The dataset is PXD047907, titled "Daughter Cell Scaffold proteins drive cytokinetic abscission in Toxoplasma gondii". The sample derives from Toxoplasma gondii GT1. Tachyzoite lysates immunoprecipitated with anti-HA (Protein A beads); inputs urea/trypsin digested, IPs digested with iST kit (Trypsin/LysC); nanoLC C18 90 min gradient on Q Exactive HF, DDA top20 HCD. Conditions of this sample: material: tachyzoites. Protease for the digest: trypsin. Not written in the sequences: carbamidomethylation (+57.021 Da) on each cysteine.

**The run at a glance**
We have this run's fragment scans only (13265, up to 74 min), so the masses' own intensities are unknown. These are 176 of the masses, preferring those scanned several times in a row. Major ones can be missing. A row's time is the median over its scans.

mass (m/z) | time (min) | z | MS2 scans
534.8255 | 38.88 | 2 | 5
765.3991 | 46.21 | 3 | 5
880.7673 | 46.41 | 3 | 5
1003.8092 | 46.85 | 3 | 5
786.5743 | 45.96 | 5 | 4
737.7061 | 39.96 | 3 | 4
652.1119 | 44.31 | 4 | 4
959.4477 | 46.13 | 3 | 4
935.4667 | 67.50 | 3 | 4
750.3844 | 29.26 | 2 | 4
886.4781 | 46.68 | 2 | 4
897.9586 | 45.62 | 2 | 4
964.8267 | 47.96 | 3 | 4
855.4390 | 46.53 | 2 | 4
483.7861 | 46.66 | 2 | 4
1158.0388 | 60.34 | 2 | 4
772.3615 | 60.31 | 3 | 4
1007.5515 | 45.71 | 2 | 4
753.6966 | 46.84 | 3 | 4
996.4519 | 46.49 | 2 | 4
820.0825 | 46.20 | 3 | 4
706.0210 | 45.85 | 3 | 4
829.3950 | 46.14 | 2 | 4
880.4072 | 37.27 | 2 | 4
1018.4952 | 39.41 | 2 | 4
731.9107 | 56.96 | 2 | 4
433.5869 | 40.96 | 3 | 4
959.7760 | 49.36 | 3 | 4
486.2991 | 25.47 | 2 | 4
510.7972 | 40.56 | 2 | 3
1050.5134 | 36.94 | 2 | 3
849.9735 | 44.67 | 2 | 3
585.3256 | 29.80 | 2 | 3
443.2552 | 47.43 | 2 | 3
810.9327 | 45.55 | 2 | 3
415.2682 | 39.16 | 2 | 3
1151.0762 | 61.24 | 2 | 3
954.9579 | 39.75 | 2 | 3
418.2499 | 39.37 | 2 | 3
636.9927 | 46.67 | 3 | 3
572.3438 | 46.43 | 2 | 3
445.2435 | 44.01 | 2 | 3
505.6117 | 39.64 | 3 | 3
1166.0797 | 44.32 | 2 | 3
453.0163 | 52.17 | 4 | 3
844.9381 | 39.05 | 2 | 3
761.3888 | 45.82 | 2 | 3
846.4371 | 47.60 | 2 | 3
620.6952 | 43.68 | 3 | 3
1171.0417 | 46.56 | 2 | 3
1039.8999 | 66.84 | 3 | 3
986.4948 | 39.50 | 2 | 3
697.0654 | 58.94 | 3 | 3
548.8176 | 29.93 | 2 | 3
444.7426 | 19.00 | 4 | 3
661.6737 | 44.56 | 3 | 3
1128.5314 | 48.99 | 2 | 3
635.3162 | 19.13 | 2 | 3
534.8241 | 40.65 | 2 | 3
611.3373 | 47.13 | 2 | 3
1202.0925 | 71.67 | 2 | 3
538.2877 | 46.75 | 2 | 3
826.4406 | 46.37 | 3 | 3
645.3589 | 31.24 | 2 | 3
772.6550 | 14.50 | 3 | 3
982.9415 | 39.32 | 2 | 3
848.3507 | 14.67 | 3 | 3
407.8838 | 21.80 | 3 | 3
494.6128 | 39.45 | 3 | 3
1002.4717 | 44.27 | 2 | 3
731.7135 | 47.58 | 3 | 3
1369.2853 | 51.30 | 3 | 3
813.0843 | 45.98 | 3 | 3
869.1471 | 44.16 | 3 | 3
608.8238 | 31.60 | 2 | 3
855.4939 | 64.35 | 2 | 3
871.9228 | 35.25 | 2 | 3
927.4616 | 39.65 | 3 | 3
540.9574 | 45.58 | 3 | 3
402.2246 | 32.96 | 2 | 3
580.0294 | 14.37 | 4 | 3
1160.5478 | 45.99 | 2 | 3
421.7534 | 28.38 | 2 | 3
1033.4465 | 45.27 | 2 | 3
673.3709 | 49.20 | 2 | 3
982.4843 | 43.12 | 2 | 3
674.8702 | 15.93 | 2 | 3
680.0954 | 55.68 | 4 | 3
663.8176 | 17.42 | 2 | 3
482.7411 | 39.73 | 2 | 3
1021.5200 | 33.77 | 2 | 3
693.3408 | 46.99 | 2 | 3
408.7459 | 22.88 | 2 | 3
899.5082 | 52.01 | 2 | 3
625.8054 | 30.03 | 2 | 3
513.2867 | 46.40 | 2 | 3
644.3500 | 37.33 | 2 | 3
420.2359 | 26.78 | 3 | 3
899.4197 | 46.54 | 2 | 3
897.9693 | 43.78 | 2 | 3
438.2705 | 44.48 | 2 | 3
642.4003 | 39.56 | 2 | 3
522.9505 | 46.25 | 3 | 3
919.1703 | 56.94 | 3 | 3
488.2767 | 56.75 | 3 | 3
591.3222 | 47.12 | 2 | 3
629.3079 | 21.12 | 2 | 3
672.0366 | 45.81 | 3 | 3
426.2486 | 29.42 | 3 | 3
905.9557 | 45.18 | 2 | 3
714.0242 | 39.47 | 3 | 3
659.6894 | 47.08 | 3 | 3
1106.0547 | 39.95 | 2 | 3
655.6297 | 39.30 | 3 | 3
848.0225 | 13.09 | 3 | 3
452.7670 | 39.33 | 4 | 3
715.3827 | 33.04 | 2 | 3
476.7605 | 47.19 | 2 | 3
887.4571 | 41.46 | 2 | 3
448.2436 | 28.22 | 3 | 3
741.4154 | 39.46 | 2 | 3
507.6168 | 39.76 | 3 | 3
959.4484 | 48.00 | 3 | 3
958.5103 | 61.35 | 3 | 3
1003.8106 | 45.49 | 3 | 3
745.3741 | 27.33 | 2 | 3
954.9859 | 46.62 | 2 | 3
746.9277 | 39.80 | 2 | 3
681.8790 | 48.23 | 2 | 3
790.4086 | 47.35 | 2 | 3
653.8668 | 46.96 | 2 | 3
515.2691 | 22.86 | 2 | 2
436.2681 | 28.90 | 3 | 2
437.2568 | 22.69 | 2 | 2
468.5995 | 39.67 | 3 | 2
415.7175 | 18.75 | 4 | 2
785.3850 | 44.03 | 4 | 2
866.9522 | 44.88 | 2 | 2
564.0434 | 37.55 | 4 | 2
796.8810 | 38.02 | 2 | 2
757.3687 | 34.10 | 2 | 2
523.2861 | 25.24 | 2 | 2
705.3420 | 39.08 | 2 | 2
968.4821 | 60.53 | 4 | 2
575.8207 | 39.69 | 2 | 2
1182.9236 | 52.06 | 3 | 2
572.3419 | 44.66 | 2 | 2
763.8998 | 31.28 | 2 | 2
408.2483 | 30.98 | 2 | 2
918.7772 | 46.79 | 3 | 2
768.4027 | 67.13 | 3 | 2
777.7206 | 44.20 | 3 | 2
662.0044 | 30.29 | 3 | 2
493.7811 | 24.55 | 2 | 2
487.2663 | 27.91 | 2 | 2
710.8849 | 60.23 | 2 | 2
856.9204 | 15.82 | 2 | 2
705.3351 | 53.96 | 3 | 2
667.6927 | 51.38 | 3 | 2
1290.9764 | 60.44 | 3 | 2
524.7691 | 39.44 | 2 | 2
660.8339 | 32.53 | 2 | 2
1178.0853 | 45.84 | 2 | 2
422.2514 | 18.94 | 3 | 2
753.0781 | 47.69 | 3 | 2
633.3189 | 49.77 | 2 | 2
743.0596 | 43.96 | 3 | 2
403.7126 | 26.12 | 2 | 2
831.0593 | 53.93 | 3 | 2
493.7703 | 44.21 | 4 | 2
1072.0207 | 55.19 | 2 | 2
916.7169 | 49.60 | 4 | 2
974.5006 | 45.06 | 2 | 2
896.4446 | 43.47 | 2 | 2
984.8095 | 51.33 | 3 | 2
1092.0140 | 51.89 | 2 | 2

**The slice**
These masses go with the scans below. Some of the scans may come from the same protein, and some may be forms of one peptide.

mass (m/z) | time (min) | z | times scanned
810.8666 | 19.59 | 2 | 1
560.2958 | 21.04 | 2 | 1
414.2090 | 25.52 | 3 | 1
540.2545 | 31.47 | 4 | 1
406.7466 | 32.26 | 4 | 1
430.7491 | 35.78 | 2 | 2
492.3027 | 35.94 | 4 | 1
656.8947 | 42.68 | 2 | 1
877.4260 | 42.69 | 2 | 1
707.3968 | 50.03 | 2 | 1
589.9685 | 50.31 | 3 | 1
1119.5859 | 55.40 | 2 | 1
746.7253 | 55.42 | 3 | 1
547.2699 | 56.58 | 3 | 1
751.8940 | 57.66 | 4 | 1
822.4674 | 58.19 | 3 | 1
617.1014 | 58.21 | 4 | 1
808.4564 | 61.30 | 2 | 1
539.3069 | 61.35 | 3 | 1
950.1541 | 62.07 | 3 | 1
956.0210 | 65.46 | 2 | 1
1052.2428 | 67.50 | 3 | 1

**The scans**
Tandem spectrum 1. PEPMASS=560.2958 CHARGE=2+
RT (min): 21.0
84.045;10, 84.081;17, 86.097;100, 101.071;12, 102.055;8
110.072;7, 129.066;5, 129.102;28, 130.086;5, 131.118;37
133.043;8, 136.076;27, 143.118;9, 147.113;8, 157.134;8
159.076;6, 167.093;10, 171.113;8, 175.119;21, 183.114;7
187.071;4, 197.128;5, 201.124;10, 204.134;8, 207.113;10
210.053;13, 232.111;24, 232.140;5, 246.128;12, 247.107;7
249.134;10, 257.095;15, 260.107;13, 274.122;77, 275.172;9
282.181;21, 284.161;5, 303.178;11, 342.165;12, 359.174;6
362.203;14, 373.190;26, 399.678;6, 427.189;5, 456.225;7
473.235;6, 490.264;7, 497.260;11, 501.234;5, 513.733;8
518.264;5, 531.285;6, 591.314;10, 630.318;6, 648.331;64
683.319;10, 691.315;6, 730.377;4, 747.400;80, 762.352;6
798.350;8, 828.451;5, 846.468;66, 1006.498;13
Likeliest peptide: ICVVGTQSAGK
Estimated probability: 99%
Not ruled out: nothing close
Ion assignments: 84.045 -> Imm-Q-NH3; 84.081 -> Imm-K-NH3; 86.097 -> Imm-L/I; 101.071 -> Imm-Q; 129.066 -> int AG; 129.102 -> y1-H2O; 130.086 -> y1-NH3; 133.043 -> Imm-C(cam); 147.113 -> y1; 159.076 -> int GT; 204.134 -> y2; 232.111 -> int CV-CO; 246.128 -> a2; 260.107 -> int CV; 274.122 -> b2; 275.172 -> y3; 359.174 -> int CVV; 362.203 -> y4; 373.190 -> b3; 473.235 -> y5-NH3; 490.264 -> y5; 591.314 -> y6; 648.331 -> y7; 730.377 -> y8-NH3; 747.400 -> y8; 828.451 -> y9-H2O; 846.468 -> y9; 1006.498 -> y10

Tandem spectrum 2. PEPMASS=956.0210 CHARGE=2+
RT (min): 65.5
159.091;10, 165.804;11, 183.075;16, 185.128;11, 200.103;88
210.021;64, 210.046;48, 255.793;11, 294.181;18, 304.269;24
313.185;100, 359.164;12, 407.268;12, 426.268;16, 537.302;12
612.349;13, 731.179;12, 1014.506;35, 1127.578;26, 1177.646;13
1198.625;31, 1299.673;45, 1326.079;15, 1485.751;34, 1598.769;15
Likeliest peptide: AQLLWTAITDYVEIFK
Estimated probability: 99%
Not ruled out: nothing close
Ion assignments: 159.091 -> Imm-W; 183.075 -> b2-NH3; 185.128 -> int AI; 200.103 -> b2; 294.181 -> y2; 313.185 -> b3; 407.268 -> y3; 426.268 -> b4; 612.349 -> b5; 1014.506 -> y8; 1127.578 -> y9; 1198.625 -> y10; 1299.673 -> y11; 1485.751 -> y12

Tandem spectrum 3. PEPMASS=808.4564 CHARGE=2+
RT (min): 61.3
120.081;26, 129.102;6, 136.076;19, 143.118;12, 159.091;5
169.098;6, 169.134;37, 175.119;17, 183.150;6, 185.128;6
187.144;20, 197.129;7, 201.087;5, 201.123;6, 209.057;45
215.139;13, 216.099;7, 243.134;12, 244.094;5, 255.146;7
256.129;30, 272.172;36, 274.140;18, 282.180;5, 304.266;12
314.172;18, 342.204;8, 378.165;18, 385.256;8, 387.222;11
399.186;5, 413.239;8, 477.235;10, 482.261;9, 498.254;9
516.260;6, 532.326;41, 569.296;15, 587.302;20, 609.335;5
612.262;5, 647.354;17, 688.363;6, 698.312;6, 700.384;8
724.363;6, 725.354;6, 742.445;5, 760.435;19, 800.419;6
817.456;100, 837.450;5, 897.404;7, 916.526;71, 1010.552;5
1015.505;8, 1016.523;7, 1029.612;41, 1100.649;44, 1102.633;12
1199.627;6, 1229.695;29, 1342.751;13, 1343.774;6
Likeliest peptide: SSVLEAIVGLDFLPR
Estimated probability: 99%
Not ruled out: nothing close
Ion assignments: 120.081 -> Imm-F; 175.119 -> y1; 185.128 -> int AI; 201.087 -> int EA; 215.139 -> int LE-CO; 243.134 -> int LE; 255.146 -> y2-NH3; 256.129 -> b3-H2O; 272.172 -> y2; 274.140 -> b3; 314.172 -> int LEA; 342.204 -> int VLE; 385.256 -> y3; 387.222 -> b4; 413.239 -> int VLEA; 498.254 -> b5-H2O; 516.260 -> b5; 532.326 -> y4; 569.296 -> b6-H2O; 587.302 -> b6; 647.354 -> y5; 700.384 -> b7; 760.435 -> y6; 800.419 -> y7-NH3; 817.456 -> y7; 916.526 -> y8; 1029.612 -> y9; 1100.649 -> y10; 1229.695 -> y11; 1342.751 -> y12

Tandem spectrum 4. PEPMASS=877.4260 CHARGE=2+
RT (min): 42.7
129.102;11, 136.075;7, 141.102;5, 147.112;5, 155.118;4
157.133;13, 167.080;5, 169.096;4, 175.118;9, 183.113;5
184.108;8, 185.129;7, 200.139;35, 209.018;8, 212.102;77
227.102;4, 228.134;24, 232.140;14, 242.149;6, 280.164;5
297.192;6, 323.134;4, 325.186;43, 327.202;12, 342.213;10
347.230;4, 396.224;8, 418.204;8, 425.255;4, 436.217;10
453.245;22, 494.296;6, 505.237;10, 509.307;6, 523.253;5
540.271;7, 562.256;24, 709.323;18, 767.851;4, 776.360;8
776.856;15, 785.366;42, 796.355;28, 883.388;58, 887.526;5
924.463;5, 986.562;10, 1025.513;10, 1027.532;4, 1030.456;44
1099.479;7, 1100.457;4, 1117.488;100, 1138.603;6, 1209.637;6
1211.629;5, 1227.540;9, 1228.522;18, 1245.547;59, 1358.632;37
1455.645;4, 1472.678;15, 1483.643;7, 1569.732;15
Likeliest peptide: ALPNLQSFSSFGSGEGR
Estimated probability: 99%
Not ruled out: nothing close
Ion assignments: 157.133 -> a2; 175.118 -> y1; 184.108 -> int PN-CO; 185.129 -> b2; 212.102 -> int PN; 232.140 -> y2; 242.149 -> int LQ; 325.186 -> int LPN; 396.224 -> b4; 418.204 -> y4; 453.245 -> int PNLQ; 505.237 -> y5; 509.307 -> b5; 562.256 -> y6; 709.323 -> y7; 776.360 -> y15-H2O^2+; 776.856 -> y15-NH3^2+; 785.366 -> y15^2+; 796.355 -> y8; 883.388 -> y9; 1030.456 -> y10; 1099.479 -> y11-H2O; 1100.457 -> y11-NH3; 1117.488 -> y11; 1227.540 -> y12-H2O; 1228.522 -> y12-NH3; 1245.547 -> y12; 1358.632 -> y13; 1455.645 -> y14-NH3; 1472.678 -> y14; 1569.732 -> y15
Another precursor seems to contribute: NIVVAVGGRPHIPEEVEGAKELAITSDDIFSLK, 4+, precursor 876.72. Ions: 147.112 -> y1; 228.134 -> b2; 327.202 -> b3; 347.230 -> y3; 494.296 -> y4; 924.463 -> y8; 1025.513 -> y9; 1138.603 -> y10; 1209.637 -> y11

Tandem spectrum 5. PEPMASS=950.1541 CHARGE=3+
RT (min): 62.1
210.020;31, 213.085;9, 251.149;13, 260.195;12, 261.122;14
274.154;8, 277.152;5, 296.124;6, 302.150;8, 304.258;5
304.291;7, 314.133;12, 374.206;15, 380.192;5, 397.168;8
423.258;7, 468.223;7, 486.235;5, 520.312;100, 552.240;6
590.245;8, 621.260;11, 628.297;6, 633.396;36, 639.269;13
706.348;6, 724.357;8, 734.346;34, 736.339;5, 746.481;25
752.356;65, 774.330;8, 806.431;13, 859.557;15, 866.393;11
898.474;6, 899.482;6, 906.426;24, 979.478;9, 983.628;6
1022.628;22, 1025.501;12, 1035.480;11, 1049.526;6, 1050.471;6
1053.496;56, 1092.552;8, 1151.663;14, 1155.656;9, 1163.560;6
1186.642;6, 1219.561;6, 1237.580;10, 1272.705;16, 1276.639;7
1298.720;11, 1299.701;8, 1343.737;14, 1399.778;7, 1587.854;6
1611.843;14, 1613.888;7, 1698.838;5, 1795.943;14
Likeliest peptide: LHEGDSLPGFPSPDTFEYLILPYLK
Estimated probability: 99%
Not ruled out: nothing close
Ion assignments: 213.085 -> int PD; 251.149 -> b2; 260.195 -> y2; 261.122 -> int PY; 277.152 -> int YL; 296.124 -> int PDT-H2O; 302.150 -> int PGF; 314.133 -> int PDT; 374.206 -> int LPY; 380.192 -> b3; 397.168 -> int PSPD; 423.258 -> y3; 486.235 -> int PGFPS; 520.312 -> y4; 552.240 -> b5; 590.245 -> int PDTFE; 621.260 -> b6-H2O; 633.396 -> y5; 639.269 -> b6; 724.357 -> a7; 734.346 -> b7-H2O; 746.481 -> y6; 752.356 -> b7; 806.431 -> y13^2+; 859.557 -> y7; 898.474 -> y15^2+; 906.426 -> b9; 1022.628 -> y8; 1025.501 -> a10; 1035.480 -> b10-H2O; 1053.496 -> b10; 1151.663 -> y9; 1219.561 -> b12-H2O; 1237.580 -> b12; 1298.720 -> y10; 1399.778 -> y11; 1611.843 -> y13; 1795.943 -> y15

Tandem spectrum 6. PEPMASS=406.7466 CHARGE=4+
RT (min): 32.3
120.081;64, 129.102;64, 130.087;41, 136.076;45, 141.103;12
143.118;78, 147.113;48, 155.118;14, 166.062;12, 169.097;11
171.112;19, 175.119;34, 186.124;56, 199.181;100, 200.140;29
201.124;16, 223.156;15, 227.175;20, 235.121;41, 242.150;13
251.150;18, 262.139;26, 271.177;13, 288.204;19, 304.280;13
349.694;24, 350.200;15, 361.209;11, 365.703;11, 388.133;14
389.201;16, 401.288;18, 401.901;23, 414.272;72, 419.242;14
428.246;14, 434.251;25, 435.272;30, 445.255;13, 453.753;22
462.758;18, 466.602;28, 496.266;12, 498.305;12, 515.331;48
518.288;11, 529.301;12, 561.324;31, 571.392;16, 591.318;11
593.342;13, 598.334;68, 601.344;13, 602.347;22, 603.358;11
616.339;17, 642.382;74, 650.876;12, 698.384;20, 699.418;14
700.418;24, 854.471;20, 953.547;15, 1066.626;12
Likeliest peptide: LLPPHLVGVHSLVDK
Estimated probability: 99%
Not ruled out: nothing close
Ion assignments: 129.102 -> y1-H2O; 130.087 -> y1-NH3; 147.113 -> y1; 199.181 -> a2; 227.175 -> b2; 262.139 -> y2; 349.694 -> y6^2+; 350.200 -> y13^4+; 361.209 -> y3; 401.901 -> y11^3+; 434.251 -> y12^3+; 445.255 -> int LPPH; 466.602 -> y13^3+; 561.324 -> y5; 593.342 -> y11-H2O^2+; 601.344 -> int PPHLVG; 602.347 -> y11^2+; 603.358 -> int PHLVGV; 650.876 -> y12^2+; 698.384 -> y6; 854.471 -> y8; 953.547 -> y9; 1066.626 -> y10

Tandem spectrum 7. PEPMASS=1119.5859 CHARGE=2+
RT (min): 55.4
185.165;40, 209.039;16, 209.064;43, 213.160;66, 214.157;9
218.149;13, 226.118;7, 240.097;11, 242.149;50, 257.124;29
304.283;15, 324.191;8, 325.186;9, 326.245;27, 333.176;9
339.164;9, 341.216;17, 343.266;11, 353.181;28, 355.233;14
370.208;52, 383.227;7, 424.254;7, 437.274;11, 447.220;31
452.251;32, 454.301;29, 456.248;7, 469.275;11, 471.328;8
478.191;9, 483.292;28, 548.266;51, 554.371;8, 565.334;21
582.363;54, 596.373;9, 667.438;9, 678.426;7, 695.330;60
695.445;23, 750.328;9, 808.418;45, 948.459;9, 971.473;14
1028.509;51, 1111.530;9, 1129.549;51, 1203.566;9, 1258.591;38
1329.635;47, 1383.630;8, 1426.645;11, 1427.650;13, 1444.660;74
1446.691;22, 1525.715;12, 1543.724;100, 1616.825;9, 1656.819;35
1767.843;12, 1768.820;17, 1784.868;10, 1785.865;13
Likeliest peptide: VILQQIVDAETGYLFTNDAK
Estimated probability: 99%
Not ruled out: nothing close
Ion assignments: 185.165 -> a2; 213.160 -> b2; 214.157 -> int LQ-CO; 218.149 -> y2; 242.149 -> int LQ; 257.124 -> int QQ; 326.245 -> b3; 333.176 -> y3; 341.216 -> int QIV; 355.233 -> int ILQ; 370.208 -> int LQQ; 437.274 -> b4-NH3; 447.220 -> y4; 454.301 -> b4; 456.248 -> int QIVD; 469.275 -> int QQIV; 478.191 -> int FTND; 483.292 -> int ILQQ; 548.266 -> y5; 565.334 -> b5-NH3; 582.363 -> b5; 678.426 -> b6-NH3; 695.330 -> y6; 695.445 -> b6; 808.418 -> y7; 948.459 -> y17-NH3^2+; 971.473 -> y8; 1028.509 -> y9; 1111.530 -> y10-H2O; 1129.549 -> y10; 1258.591 -> y11; 1329.635 -> y12; 1426.645 -> y13-H2O; 1427.650 -> y13-H2O 13C; 1444.660 -> y13; 1525.715 -> y14-H2O; 1543.724 -> y14; 1656.819 -> y15; 1767.843 -> y16-NH3; 1784.868 -> y16; 1785.865 -> y16 13C

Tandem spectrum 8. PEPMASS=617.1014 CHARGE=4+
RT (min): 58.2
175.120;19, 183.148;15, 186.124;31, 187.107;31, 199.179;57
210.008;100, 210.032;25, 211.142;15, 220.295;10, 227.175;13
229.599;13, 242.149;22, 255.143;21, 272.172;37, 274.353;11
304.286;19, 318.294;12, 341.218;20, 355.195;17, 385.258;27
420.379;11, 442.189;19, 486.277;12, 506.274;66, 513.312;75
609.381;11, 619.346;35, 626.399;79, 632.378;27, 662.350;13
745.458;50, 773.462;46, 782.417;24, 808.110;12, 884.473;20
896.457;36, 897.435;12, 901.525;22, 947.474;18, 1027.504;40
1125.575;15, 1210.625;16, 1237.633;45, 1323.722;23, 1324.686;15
Likeliest peptide: LINVVDELRDVGLQQFIQLPR
Estimated probability: 99%
Not ruled out: nothing close
Ion assignments: 175.120 -> y1; 199.179 -> a2; 227.175 -> b2; 255.143 -> y2-NH3; 272.172 -> y2; 341.218 -> b3; 385.258 -> y3; 513.312 -> y4; 609.381 -> y5-NH3; 626.399 -> y5; 773.462 -> y6; 901.525 -> y7; 1323.722 -> b12
Another precursor seems to contribute: SVSVLQPLMNYLSFPR, 3+, precursor 617.67. Ions: 187.107 -> b2; 506.274 -> y4; 782.417 -> y6; 896.457 -> y7; 1027.504 -> y8; 1237.633 -> y10

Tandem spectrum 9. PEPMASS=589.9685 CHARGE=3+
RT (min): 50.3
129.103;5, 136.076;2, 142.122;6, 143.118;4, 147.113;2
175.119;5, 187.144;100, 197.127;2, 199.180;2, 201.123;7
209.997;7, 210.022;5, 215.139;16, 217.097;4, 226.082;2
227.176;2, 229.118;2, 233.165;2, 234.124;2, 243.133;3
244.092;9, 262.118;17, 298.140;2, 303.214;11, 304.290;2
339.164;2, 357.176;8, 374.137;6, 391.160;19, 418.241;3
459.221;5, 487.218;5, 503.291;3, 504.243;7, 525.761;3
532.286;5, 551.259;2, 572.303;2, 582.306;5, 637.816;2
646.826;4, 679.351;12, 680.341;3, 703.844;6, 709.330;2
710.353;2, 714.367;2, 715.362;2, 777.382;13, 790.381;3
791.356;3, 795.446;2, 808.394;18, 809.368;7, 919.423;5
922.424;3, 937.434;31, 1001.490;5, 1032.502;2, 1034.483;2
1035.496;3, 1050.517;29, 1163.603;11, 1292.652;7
Likeliest peptide: TIFNELLEEFNDRK
Estimated probability: 99%
Not ruled out: nothing close
Ion assignments: 129.103 -> y1-H2O; 147.113 -> y1; 187.144 -> a2; 197.127 -> b2-H2O; 199.180 -> int LL-CO; 215.139 -> b2; 226.082 -> int NE-H2O; 227.176 -> int LL; 234.124 -> int FN-CO; 243.133 -> int EL; 244.092 -> int NE; 262.118 -> int FN; 303.214 -> y2; 339.164 -> int NEL-H2O; 357.176 -> int NEL; 391.160 -> int FNE; 418.241 -> y3; 459.221 -> b4-NH3; 504.243 -> int IFNE; 525.761 -> y8^2+; 532.286 -> y4; 582.306 -> y9^2+; 637.816 -> y10-H2O^2+; 646.826 -> y10^2+; 679.351 -> y5; 703.844 -> y11^2+; 777.382 -> y12^2+; 790.381 -> y6-H2O; 808.394 -> y6; 919.423 -> y7-H2O; 937.434 -> y7; 1032.502 -> y8-H2O; 1050.517 -> y8; 1163.603 -> y9; 1292.652 -> y10

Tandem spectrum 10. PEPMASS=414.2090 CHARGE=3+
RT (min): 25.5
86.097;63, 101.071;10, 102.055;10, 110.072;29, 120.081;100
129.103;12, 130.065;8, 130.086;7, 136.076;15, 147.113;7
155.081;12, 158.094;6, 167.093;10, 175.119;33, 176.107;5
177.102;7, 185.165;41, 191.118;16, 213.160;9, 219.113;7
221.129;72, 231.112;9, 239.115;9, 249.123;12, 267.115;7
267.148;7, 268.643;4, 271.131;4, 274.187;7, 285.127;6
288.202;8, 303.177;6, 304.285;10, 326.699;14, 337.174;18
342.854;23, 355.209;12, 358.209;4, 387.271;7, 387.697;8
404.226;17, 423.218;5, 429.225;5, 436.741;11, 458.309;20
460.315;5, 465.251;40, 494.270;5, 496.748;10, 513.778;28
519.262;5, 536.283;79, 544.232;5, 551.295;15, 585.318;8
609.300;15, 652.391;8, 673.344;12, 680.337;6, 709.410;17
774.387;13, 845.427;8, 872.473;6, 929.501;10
Likeliest peptide: TFFATHPTYR
Estimated probability: 99%
Not ruled out: nothing close
Ion assignments: 110.072 -> Imm-H; 120.081 -> Imm-F; 136.076 -> Imm-Y; 158.094 -> y1-NH3; 175.119 -> y1; 191.118 -> int FA-CO; 219.113 -> int FA; 221.129 -> a2; 231.112 -> b2-H2O; 239.115 -> int TH; 249.123 -> b2; 268.643 -> y4^2+; 337.174 -> y5^2+; 387.697 -> y6^2+; 423.218 -> y7^2+; 496.748 -> y8^2+; 519.262 -> y4-NH3; 536.283 -> y4; 673.344 -> y5; 774.387 -> y6; 845.427 -> y7

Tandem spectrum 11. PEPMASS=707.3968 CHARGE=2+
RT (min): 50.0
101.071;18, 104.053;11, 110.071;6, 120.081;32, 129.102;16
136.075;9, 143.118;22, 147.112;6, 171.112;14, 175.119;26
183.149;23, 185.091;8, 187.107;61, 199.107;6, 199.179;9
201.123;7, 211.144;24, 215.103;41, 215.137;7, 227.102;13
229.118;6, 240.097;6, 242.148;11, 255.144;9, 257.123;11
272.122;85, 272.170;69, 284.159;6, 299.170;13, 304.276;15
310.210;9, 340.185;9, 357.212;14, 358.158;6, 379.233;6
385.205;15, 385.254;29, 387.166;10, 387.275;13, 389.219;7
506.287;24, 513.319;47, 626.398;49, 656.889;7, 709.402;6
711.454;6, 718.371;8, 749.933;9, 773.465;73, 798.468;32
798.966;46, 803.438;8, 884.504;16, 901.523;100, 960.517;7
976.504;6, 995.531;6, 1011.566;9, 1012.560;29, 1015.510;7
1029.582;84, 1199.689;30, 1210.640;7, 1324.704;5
Against scan 8, the neutral mass is about 1051.60 Da lighter. The peaks in common include scan 8's y1, y2, y3, y4, y5, y6 and y7. Moved by the same mass: that scan's b12 to 272.122 (b3 here).
Likeliest peptide: DVGLQQFIQLPR
Estimated probability: 99%
Not ruled out: nothing close
Ion assignments: 101.071 -> Imm-Q; 120.081 -> Imm-F; 143.118 -> int GL-CO; 171.112 -> int GL; 175.119 -> y1; 183.149 -> int LP-CO; 187.107 -> a2; 211.144 -> int LP; 215.103 -> b2; 242.148 -> int LQ; 255.144 -> y2-NH3; 257.123 -> int QQ; 272.122 -> b3; 272.170 -> y2; 299.170 -> int GLQ; 357.212 -> a4; 385.205 -> b4; 385.254 -> y3; 389.219 -> int QFI; 513.319 -> y4; 626.398 -> y5; 773.465 -> y6; 884.504 -> y7-NH3; 901.523 -> y7; 1012.560 -> y8-NH3; 1029.582 -> y8; 1199.689 -> y10

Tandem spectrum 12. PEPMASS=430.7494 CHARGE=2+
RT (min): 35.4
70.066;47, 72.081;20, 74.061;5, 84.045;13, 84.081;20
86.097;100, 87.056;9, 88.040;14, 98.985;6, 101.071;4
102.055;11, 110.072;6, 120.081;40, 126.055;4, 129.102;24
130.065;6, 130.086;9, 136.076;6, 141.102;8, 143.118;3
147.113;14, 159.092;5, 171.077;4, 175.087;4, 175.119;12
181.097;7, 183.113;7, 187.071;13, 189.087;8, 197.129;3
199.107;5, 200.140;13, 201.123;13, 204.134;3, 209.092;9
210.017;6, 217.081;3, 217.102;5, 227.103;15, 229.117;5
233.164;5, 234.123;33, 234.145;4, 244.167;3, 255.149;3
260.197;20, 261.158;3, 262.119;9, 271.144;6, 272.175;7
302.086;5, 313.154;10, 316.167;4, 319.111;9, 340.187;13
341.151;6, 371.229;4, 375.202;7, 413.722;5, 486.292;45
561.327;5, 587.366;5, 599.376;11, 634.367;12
Likeliest peptide: NFLPEIK
Estimated probability: 90%
Not ruled out: nothing close
Ion assignments: 70.066 -> Imm-P; 84.045 -> Imm-E-H2O; 84.081 -> Imm-K-NH3; 86.097 -> Imm-L/I; 87.056 -> a1; 102.055 -> Imm-E; 120.081 -> Imm-F; 129.102 -> y1-H2O; 130.086 -> y1-NH3; 147.113 -> y1; 199.107 -> int PE-CO; 209.092 -> int PE-H2O; 227.103 -> int PE; 233.164 -> int FL-CO; 234.123 -> a2; 260.197 -> y2; 261.158 -> int FL; 262.119 -> b2; 340.187 -> int LPE; 371.229 -> y3-H2O; 375.202 -> b3; 486.292 -> y4; 599.376 -> y5

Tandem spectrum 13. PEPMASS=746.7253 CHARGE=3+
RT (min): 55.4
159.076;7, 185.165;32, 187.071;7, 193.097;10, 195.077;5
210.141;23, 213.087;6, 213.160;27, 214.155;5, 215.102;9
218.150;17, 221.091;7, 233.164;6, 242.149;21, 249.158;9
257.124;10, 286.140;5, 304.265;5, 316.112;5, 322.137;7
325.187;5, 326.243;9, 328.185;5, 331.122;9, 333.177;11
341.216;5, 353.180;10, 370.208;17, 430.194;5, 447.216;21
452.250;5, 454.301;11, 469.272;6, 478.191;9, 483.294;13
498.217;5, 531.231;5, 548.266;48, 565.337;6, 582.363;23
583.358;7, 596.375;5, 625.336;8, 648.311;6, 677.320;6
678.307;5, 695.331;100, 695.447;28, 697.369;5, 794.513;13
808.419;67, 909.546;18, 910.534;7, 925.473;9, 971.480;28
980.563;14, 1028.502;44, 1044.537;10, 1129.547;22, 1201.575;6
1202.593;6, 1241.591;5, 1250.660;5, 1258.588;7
Same neutral mass as scan 7, in a different charge state and at about the same time. Recurring here: that scan's y4, y5, y6, y7, y8, y9, y10 and y11.
Likeliest peptide: VILQQIVDAETGYLFTNDAK
Estimated probability: 99%
Not ruled out: nothing close
Ion assignments: 159.076 -> int TG; 185.165 -> a2; 187.071 -> int DA; 193.097 -> int GY-CO; 213.160 -> b2; 214.155 -> int LQ-CO; 215.102 -> int VD; 218.150 -> y2; 221.091 -> int GY; 242.149 -> int LQ; 257.124 -> int QQ; 286.140 -> int VDA; 316.112 -> int DAE; 322.137 -> int TGY; 326.243 -> b3; 328.185 -> int IVD; 331.122 -> int TND; 333.177 -> y3; 341.216 -> int QIV; 370.208 -> int LQQ; 430.194 -> y4-NH3; 447.216 -> y4; 454.301 -> b4; 478.191 -> int FTND; 483.294 -> int ILQQ; 548.266 -> y5; 565.337 -> b5-NH3; 582.363 -> b5; 677.320 -> y6-H2O; 678.307 -> y6-NH3; 695.331 -> y6; 695.447 -> b6; 794.513 -> b7; 808.419 -> y7; 909.546 -> b8; 971.480 -> y8; 980.563 -> b9; 1028.502 -> y9; 1129.547 -> y10; 1250.660 -> b12-NH3; 1258.588 -> y11

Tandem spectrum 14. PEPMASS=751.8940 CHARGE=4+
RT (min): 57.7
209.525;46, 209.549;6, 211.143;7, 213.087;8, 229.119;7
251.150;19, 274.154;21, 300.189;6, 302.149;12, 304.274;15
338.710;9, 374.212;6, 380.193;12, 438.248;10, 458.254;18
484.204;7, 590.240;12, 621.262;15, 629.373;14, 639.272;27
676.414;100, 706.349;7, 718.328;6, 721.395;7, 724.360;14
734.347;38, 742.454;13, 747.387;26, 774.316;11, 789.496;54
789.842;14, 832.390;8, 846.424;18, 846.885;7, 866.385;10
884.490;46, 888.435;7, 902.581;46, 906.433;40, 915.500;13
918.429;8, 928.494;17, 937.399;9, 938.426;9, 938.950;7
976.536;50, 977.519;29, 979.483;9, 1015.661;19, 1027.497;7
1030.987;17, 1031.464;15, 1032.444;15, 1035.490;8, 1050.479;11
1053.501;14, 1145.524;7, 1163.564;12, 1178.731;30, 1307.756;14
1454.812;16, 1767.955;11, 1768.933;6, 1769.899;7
Compared with scan 5, this peptide measures about 156.11 Da heavier. Shared peaks include that scan's b2, b3, b6, b9 and b10. Shifted by that mass: that scan's y4 to 676.414 (y5 here), y5 to 789.496 (y6 here), y6 to 902.581 (y7 here), y7 to 1015.661 (y8 here), y8 to 1178.731 (y9 here).
Likeliest peptide: LHEGDSLPGFPSPDTFEYLILPYLKR
Estimated probability: 99%
Not ruled out: nothing close
Ion assignments: 211.143 -> int LP; 213.087 -> int PD; 251.150 -> b2; 302.149 -> int PGF; 338.710 -> y5^2+; 380.193 -> b3; 621.262 -> b6-H2O; 639.272 -> b6; 676.414 -> y5; 734.347 -> b7-H2O; 747.387 -> parent-H2O^4+; 789.496 -> y6; 884.490 -> y14^2+; 902.581 -> y7; 906.433 -> b9; 976.536 -> y16^2+; 1015.661 -> y8; 1035.490 -> b10-H2O; 1053.501 -> b10; 1178.731 -> y9; 1307.756 -> y10; 1767.955 -> y14

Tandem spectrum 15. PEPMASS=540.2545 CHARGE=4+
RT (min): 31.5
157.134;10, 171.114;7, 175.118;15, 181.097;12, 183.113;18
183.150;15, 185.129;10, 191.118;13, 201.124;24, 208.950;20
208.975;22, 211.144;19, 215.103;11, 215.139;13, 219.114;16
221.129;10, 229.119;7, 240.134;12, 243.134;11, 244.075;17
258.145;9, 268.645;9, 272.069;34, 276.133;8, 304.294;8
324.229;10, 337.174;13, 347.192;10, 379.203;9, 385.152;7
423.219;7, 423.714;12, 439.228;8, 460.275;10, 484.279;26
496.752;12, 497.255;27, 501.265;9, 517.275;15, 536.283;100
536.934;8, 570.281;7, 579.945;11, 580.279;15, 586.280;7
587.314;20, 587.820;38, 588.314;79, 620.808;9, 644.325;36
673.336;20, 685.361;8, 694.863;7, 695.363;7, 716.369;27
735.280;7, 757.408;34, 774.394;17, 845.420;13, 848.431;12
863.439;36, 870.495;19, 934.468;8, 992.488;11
Compared with scan 10, the neutral mass is about 917.38 Da heavier. Shared peaks include that scan's y4, y4^2+, y5, y5^2+, y6, y7, y7^2+ and y8^2+.
Likeliest peptide: ECLEEEKTFFATHPTYR
Estimated probability: 99%
Not ruled out: nothing close
Ion assignments: 175.118 -> y1; 268.645 -> y4^2+; 272.069 -> b2-H2O; 337.174 -> y5^2+; 385.152 -> b3-H2O; 423.219 -> y7^2+; 439.228 -> y3; 496.752 -> y8^2+; 536.283 -> y4; 570.281 -> y9^2+; 620.808 -> y10^2+; 673.336 -> y5; 774.394 -> y6; 845.420 -> y7; 992.488 -> y8

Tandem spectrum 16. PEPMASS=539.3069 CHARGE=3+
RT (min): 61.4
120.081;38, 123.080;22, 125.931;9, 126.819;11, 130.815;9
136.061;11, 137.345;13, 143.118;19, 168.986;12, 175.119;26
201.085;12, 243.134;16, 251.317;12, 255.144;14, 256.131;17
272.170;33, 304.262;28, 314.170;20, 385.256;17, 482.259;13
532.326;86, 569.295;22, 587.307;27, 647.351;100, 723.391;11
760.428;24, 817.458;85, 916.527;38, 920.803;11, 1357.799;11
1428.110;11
The same neutral mass as scan 3, in a different charge state and at about the same time. Recurring here: that scan's y1, y2, y3, y4, y5, y6, y7 and y8.
Likeliest peptide: SSVLEAIVGLDFLPR
Estimated probability: 99%
Not ruled out: nothing close
Ion assignments: 120.081 -> Imm-F; 175.119 -> y1; 243.134 -> int LE; 255.144 -> y2-NH3; 256.131 -> b3-H2O; 272.170 -> y2; 314.170 -> int LEA; 385.256 -> y3; 532.326 -> y4; 569.295 -> b6-H2O; 587.307 -> b6; 647.351 -> y5; 760.428 -> y6; 817.458 -> y7; 916.527 -> y8

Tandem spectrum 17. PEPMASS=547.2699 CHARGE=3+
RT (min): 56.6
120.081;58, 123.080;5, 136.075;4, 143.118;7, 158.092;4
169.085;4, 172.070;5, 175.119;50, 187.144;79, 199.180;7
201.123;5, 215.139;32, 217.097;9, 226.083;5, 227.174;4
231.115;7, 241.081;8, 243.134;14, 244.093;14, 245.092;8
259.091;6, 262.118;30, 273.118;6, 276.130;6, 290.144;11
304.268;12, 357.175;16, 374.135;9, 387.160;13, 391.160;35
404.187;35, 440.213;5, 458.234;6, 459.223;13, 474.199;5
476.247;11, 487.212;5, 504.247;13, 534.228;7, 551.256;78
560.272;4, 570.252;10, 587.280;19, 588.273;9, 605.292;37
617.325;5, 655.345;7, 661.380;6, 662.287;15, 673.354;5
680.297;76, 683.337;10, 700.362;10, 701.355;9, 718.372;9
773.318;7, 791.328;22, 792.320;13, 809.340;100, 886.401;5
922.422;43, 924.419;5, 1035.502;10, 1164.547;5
Against scan 9, this peptide measures about 128.10 Da lighter. Shared peaks include that scan's b2. Shifted by that mass: scan 9's y2 to 175.119 (y1 here), y3 to 290.144 (y2 here), y4 to 404.187 (y3 here), y5 to 551.256 (y4 here), y6 to 680.297 (y5 here).
Likeliest peptide: TIFNELLEEFNDR
Estimated probability: 99%
Not ruled out: nothing close
Ion assignments: 120.081 -> Imm-F; 158.092 -> y1-NH3; 175.119 -> y1; 187.144 -> a2; 199.180 -> int LL-CO; 215.139 -> b2; 226.083 -> int NE-H2O; 227.174 -> int LL; 241.081 -> int EE-H2O; 243.134 -> int EL; 244.093 -> int NE; 259.091 -> int EE; 262.118 -> int FN; 273.118 -> y2-NH3; 276.130 -> y4^2+; 290.144 -> y2; 357.175 -> int NEL; 387.160 -> y3-NH3; 391.160 -> int FNE; 404.187 -> y3; 458.234 -> b4-H2O; 459.223 -> b4-NH3; 476.247 -> b4; 534.228 -> y4-NH3; 551.256 -> y4; 587.280 -> b5-H2O; 605.292 -> b5; 662.287 -> y5-H2O; 680.297 -> y5; 700.362 -> b6-H2O; 701.355 -> b6-NH3; 718.372 -> b6; 791.328 -> y6-H2O; 792.320 -> y6-NH3; 809.340 -> y6; 922.422 -> y7; 1035.502 -> y8; 1164.547 -> y9

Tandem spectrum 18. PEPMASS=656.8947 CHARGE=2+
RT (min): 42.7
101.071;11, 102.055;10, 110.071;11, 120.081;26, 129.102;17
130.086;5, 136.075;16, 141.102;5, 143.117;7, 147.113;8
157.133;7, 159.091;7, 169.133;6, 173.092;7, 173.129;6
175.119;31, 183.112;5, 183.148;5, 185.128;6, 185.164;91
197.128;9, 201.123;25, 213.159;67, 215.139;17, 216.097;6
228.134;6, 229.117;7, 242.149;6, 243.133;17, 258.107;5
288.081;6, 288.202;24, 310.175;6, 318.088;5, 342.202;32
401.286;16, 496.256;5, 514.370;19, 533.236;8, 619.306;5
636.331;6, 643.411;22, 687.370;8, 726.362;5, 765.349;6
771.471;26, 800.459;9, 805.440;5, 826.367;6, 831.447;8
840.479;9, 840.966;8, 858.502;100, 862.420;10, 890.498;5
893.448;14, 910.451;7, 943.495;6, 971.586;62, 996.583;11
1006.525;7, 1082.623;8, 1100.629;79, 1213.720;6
Likeliest peptide: VLELSQEILIR
Estimated probability: 99%
Not ruled out: nothing close
Ion assignments: 101.071 -> Imm-Q; 102.055 -> Imm-E; 173.129 -> int LS-CO; 175.119 -> y1; 183.112 -> int LS-H2O; 185.164 -> a2; 201.123 -> int LS; 213.159 -> b2; 215.139 -> int LE-CO; 216.097 -> int SQ; 243.133 -> int LE; 258.107 -> int QE; 288.202 -> y2; 342.202 -> b3; 401.286 -> y3; 514.370 -> y4; 643.411 -> y5; 771.471 -> y6; 858.502 -> y7; 971.586 -> y8; 1082.623 -> y9-H2O; 1100.629 -> y9; 1213.720 -> y10

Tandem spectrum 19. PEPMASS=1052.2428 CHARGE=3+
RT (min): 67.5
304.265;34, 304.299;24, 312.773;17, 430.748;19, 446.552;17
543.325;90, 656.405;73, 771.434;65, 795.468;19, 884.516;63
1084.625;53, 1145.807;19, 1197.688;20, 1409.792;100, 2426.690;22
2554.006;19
Likeliest peptide: GIIDSPIVLTIYATQCPDLSLIDLPGITR
Estimated probability: 90%
Not ruled out: nothing close
Ion assignments: 543.325 -> y5; 656.405 -> y6; 771.434 -> y7; 795.468 -> b8; 884.516 -> y8; 1084.625 -> y10; 1409.792 -> y13

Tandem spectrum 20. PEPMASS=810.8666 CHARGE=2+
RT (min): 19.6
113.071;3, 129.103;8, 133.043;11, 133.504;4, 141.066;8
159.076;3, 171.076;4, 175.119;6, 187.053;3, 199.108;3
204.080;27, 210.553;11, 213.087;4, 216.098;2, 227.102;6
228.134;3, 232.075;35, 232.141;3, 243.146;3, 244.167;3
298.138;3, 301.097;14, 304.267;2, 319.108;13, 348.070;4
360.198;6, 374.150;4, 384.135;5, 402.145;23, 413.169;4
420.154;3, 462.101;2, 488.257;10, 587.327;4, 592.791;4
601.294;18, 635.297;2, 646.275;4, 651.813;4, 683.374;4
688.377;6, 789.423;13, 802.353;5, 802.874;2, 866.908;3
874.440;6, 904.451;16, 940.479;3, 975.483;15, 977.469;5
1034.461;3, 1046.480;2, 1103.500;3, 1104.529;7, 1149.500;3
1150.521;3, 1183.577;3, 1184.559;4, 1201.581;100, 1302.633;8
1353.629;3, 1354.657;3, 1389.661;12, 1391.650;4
Likeliest peptide: CASTPEADTTVQQGR
Estimated probability: 99%
Not ruled out: nothing close
Ion assignments: 133.043 -> a1; 141.066 -> int AS-H2O; 159.076 -> int AS; 175.119 -> y1; 199.108 -> int TP; 204.080 -> a2; 227.102 -> int PE; 228.134 -> int VQ; 232.075 -> b2; 232.141 -> y2; 298.138 -> int PEA; 301.097 -> b3-H2O; 319.108 -> b3; 360.198 -> y3; 402.145 -> b4-H2O; 413.169 -> int PEAD; 420.154 -> b4; 488.257 -> y4; 587.327 -> y5; 601.294 -> y11^2+; 651.813 -> y12^2+; 688.377 -> y6; 789.423 -> y7; 802.353 -> parent-NH3^2+; 904.451 -> y8; 975.483 -> y9; 1104.529 -> y10; 1183.577 -> y11-H2O; 1184.559 -> y11-NH3; 1201.581 -> y11; 1302.633 -> y12; 1389.661 -> y13

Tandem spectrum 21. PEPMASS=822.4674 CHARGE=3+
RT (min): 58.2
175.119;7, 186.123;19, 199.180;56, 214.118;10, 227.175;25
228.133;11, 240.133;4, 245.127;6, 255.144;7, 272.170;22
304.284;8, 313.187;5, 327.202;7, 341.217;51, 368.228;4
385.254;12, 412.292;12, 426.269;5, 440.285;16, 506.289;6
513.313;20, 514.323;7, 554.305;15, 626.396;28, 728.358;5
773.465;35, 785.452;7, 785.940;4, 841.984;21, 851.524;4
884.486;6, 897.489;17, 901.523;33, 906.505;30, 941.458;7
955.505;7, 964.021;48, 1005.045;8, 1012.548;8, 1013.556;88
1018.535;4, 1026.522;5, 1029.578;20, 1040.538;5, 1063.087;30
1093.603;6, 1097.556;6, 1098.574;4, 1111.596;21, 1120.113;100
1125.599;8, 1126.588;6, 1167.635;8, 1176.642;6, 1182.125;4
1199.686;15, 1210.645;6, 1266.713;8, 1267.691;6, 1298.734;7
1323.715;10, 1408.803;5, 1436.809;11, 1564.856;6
The same neutral mass as scan 8, at another charge and at about the same time. The peaks in common include scan 8's b12, y1, y2, y3, y4, y5, y6 and y7.
Likeliest peptide: LINVVDELRDVGLQQFIQLPR
Estimated probability: 99%
Not ruled out: nothing close
Ion assignments: 175.119 -> y1; 186.123 -> int NV-CO; 199.180 -> a2; 214.118 -> int NV; 227.175 -> b2; 228.133 -> int IN; 255.144 -> y2-NH3; 272.170 -> y2; 313.187 -> int NVV; 327.202 -> int INV; 341.217 -> b3; 368.228 -> y3-NH3; 385.254 -> y3; 412.292 -> a4; 426.269 -> int INVV; 440.285 -> b4; 513.313 -> y4; 626.396 -> y5; 773.465 -> y6; 785.452 -> y13^2+; 841.984 -> y14^2+; 901.523 -> y7; 906.505 -> y15^2+; 955.505 -> y16-NH3^2+; 964.021 -> y16^2+; 1005.045 -> y17-NH3^2+; 1012.548 -> y8-NH3; 1013.556 -> y17^2+; 1029.578 -> y8; 1063.087 -> y18^2+; 1111.596 -> y19-NH3^2+; 1120.113 -> y19^2+; 1167.635 -> b10; 1176.642 -> y20^2+; 1199.686 -> y10; 1266.713 -> b11; 1323.715 -> b12; 1408.803 -> a13; 1436.809 -> b13; 1564.856 -> b14

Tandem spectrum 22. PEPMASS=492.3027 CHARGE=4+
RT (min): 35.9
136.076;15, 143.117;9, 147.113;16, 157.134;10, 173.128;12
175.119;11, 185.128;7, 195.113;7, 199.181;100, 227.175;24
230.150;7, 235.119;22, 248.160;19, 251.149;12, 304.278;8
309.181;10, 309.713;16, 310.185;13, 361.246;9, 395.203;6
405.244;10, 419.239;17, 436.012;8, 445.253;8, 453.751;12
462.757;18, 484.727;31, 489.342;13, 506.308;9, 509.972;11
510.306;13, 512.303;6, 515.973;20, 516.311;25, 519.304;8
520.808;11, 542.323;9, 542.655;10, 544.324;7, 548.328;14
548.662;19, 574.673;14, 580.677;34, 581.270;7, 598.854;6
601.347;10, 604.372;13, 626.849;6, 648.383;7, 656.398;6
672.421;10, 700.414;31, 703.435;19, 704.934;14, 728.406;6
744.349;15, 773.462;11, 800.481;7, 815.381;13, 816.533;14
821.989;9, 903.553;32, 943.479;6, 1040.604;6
Relative to scan 6, the neutral mass is about 342.22 Da heavier. Shared peaks include scan 6's b2 and y1. Moved by the same mass, divided by the ion's charge: scan 6's y2 to 604.372 (y5 here), y3 to 703.435 (y6 here), y5 to 903.553 (y8 here), y6 to 1040.604 (y9 here), y6^2+ to 520.808 (y9^2+ here).
Likeliest peptide: LLPPHLVGVHSLVDKLTK
Estimated probability: 99%
Not ruled out: nothing close
Ion assignments: 147.113 -> y1; 195.113 -> int PP; 199.181 -> a2; 227.175 -> b2; 230.150 -> y2-H2O; 235.119 -> int PH; 248.160 -> y2; 251.149 -> int HL; 361.246 -> y3; 445.253 -> int LPPH; 489.342 -> y4; 512.303 -> y9-NH3^2+; 515.973 -> y14^3+; 516.311 -> y14^3+ 13C; 520.808 -> y9^2+; 544.324 -> int PPHLV; 548.328 -> y15^3+; 548.662 -> y15^3+ 13C; 580.677 -> y16^3+; 598.854 -> y11^2+; 601.347 -> int PPHLVG; 604.372 -> y5; 648.383 -> y12^2+; 703.435 -> y6; 704.934 -> y13^2+; 773.462 -> y14^2+; 816.533 -> y7; 821.989 -> y15^2+; 903.553 -> y8; 1040.604 -> y9

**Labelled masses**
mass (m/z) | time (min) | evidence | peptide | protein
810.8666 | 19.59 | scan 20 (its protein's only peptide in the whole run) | CASTPEADTTVQQGR | RNA recognition motif-containing protein (S7WBY7) (rests on one peptide)
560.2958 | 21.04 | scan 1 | ICVVGTQSAGK | Dynamin-related protein DRPB (A0A125YT61)
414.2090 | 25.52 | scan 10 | TFFATHPTYR | Dynamin-related protein DRPB (A0A125YT61)
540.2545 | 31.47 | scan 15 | ECLEEEKTFFATHPTYR | Dynamin-related protein DRPB (A0A125YT61)
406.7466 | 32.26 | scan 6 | LLPPHLVGVHSLVDK | Dynamin-related protein DRPB (A0A125YT61)
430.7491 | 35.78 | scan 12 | NFLPEIK | Dynamin-related protein DRPB (A0A125YT61)
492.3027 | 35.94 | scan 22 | LLPPHLVGVHSLVDKLTK | Dynamin-related protein DRPB (A0A125YT61)
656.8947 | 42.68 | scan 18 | VLELSQEILIR | Dynamin-related protein DRPB (A0A125YT61)
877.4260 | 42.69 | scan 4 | ALPNLQSFSSFGSGEGR | Dynamin-related protein DRPB (A0A125YT61)
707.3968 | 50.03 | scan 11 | DVGLQQFIQLPR | Dynamin-related protein DRPB (A0A125YT61)
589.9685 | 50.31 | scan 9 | TIFNELLEEFNDRK | Dynamin-related protein DRPB (A0A125YT61)
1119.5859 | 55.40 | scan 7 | VILQQIVDAETGYLFTNDAK | Dynamin-related protein DRPB (A0A125YT61)
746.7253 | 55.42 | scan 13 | VILQQIVDAETGYLFTNDAK | Dynamin-related protein DRPB (A0A125YT61)
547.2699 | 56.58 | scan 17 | TIFNELLEEFNDR | Dynamin-related protein DRPB (A0A125YT61)
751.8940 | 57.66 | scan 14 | LHEGDSLPGFPSPDTFEYLILPYLKR | Dynamin-related protein DRPB (A0A125YT61)
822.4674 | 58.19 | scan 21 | LINVVDELRDVGLQQFIQLPR | Dynamin-related protein DRPB (A0A125YT61)
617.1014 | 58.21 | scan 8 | LINVVDELRDVGLQQFIQLPR | Dynamin-related protein DRPB (A0A125YT61)
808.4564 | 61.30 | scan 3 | SSVLEAIVGLDFLPR | Dynamin-related protein DRPB (A0A125YT61)
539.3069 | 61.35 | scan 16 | SSVLEAIVGLDFLPR | Dynamin-related protein DRPB (A0A125YT61)
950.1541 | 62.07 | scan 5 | LHEGDSLPGFPSPDTFEYLILPYLK | Dynamin-related protein DRPB (A0A125YT61)
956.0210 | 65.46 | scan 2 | AQLLWTAITDYVEIFK | Dynamin-related protein DRPB (A0A125YT61)
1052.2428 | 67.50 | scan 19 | GIIDSPIVLTIYATQCPDLSLIDLPGITR | Dynamin-related protein DRPB (A0A125YT61)

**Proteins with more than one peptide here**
- Scans 1, 2, 3, 4, 5, 6, 7, 8, 9, 10, 11, 12, 13, 14, 15, 16, 17, 18, 19, 21 and 22: 18 peptides of Dynamin-related protein DRPB (TGGT1_321620, A0A125YT61). These scans cover residues 42-88, 150-178, 288-322, 330-336, 365-380, 409-422, 438-463, 501-511, 518-537 and 742-758 of its 860 residues.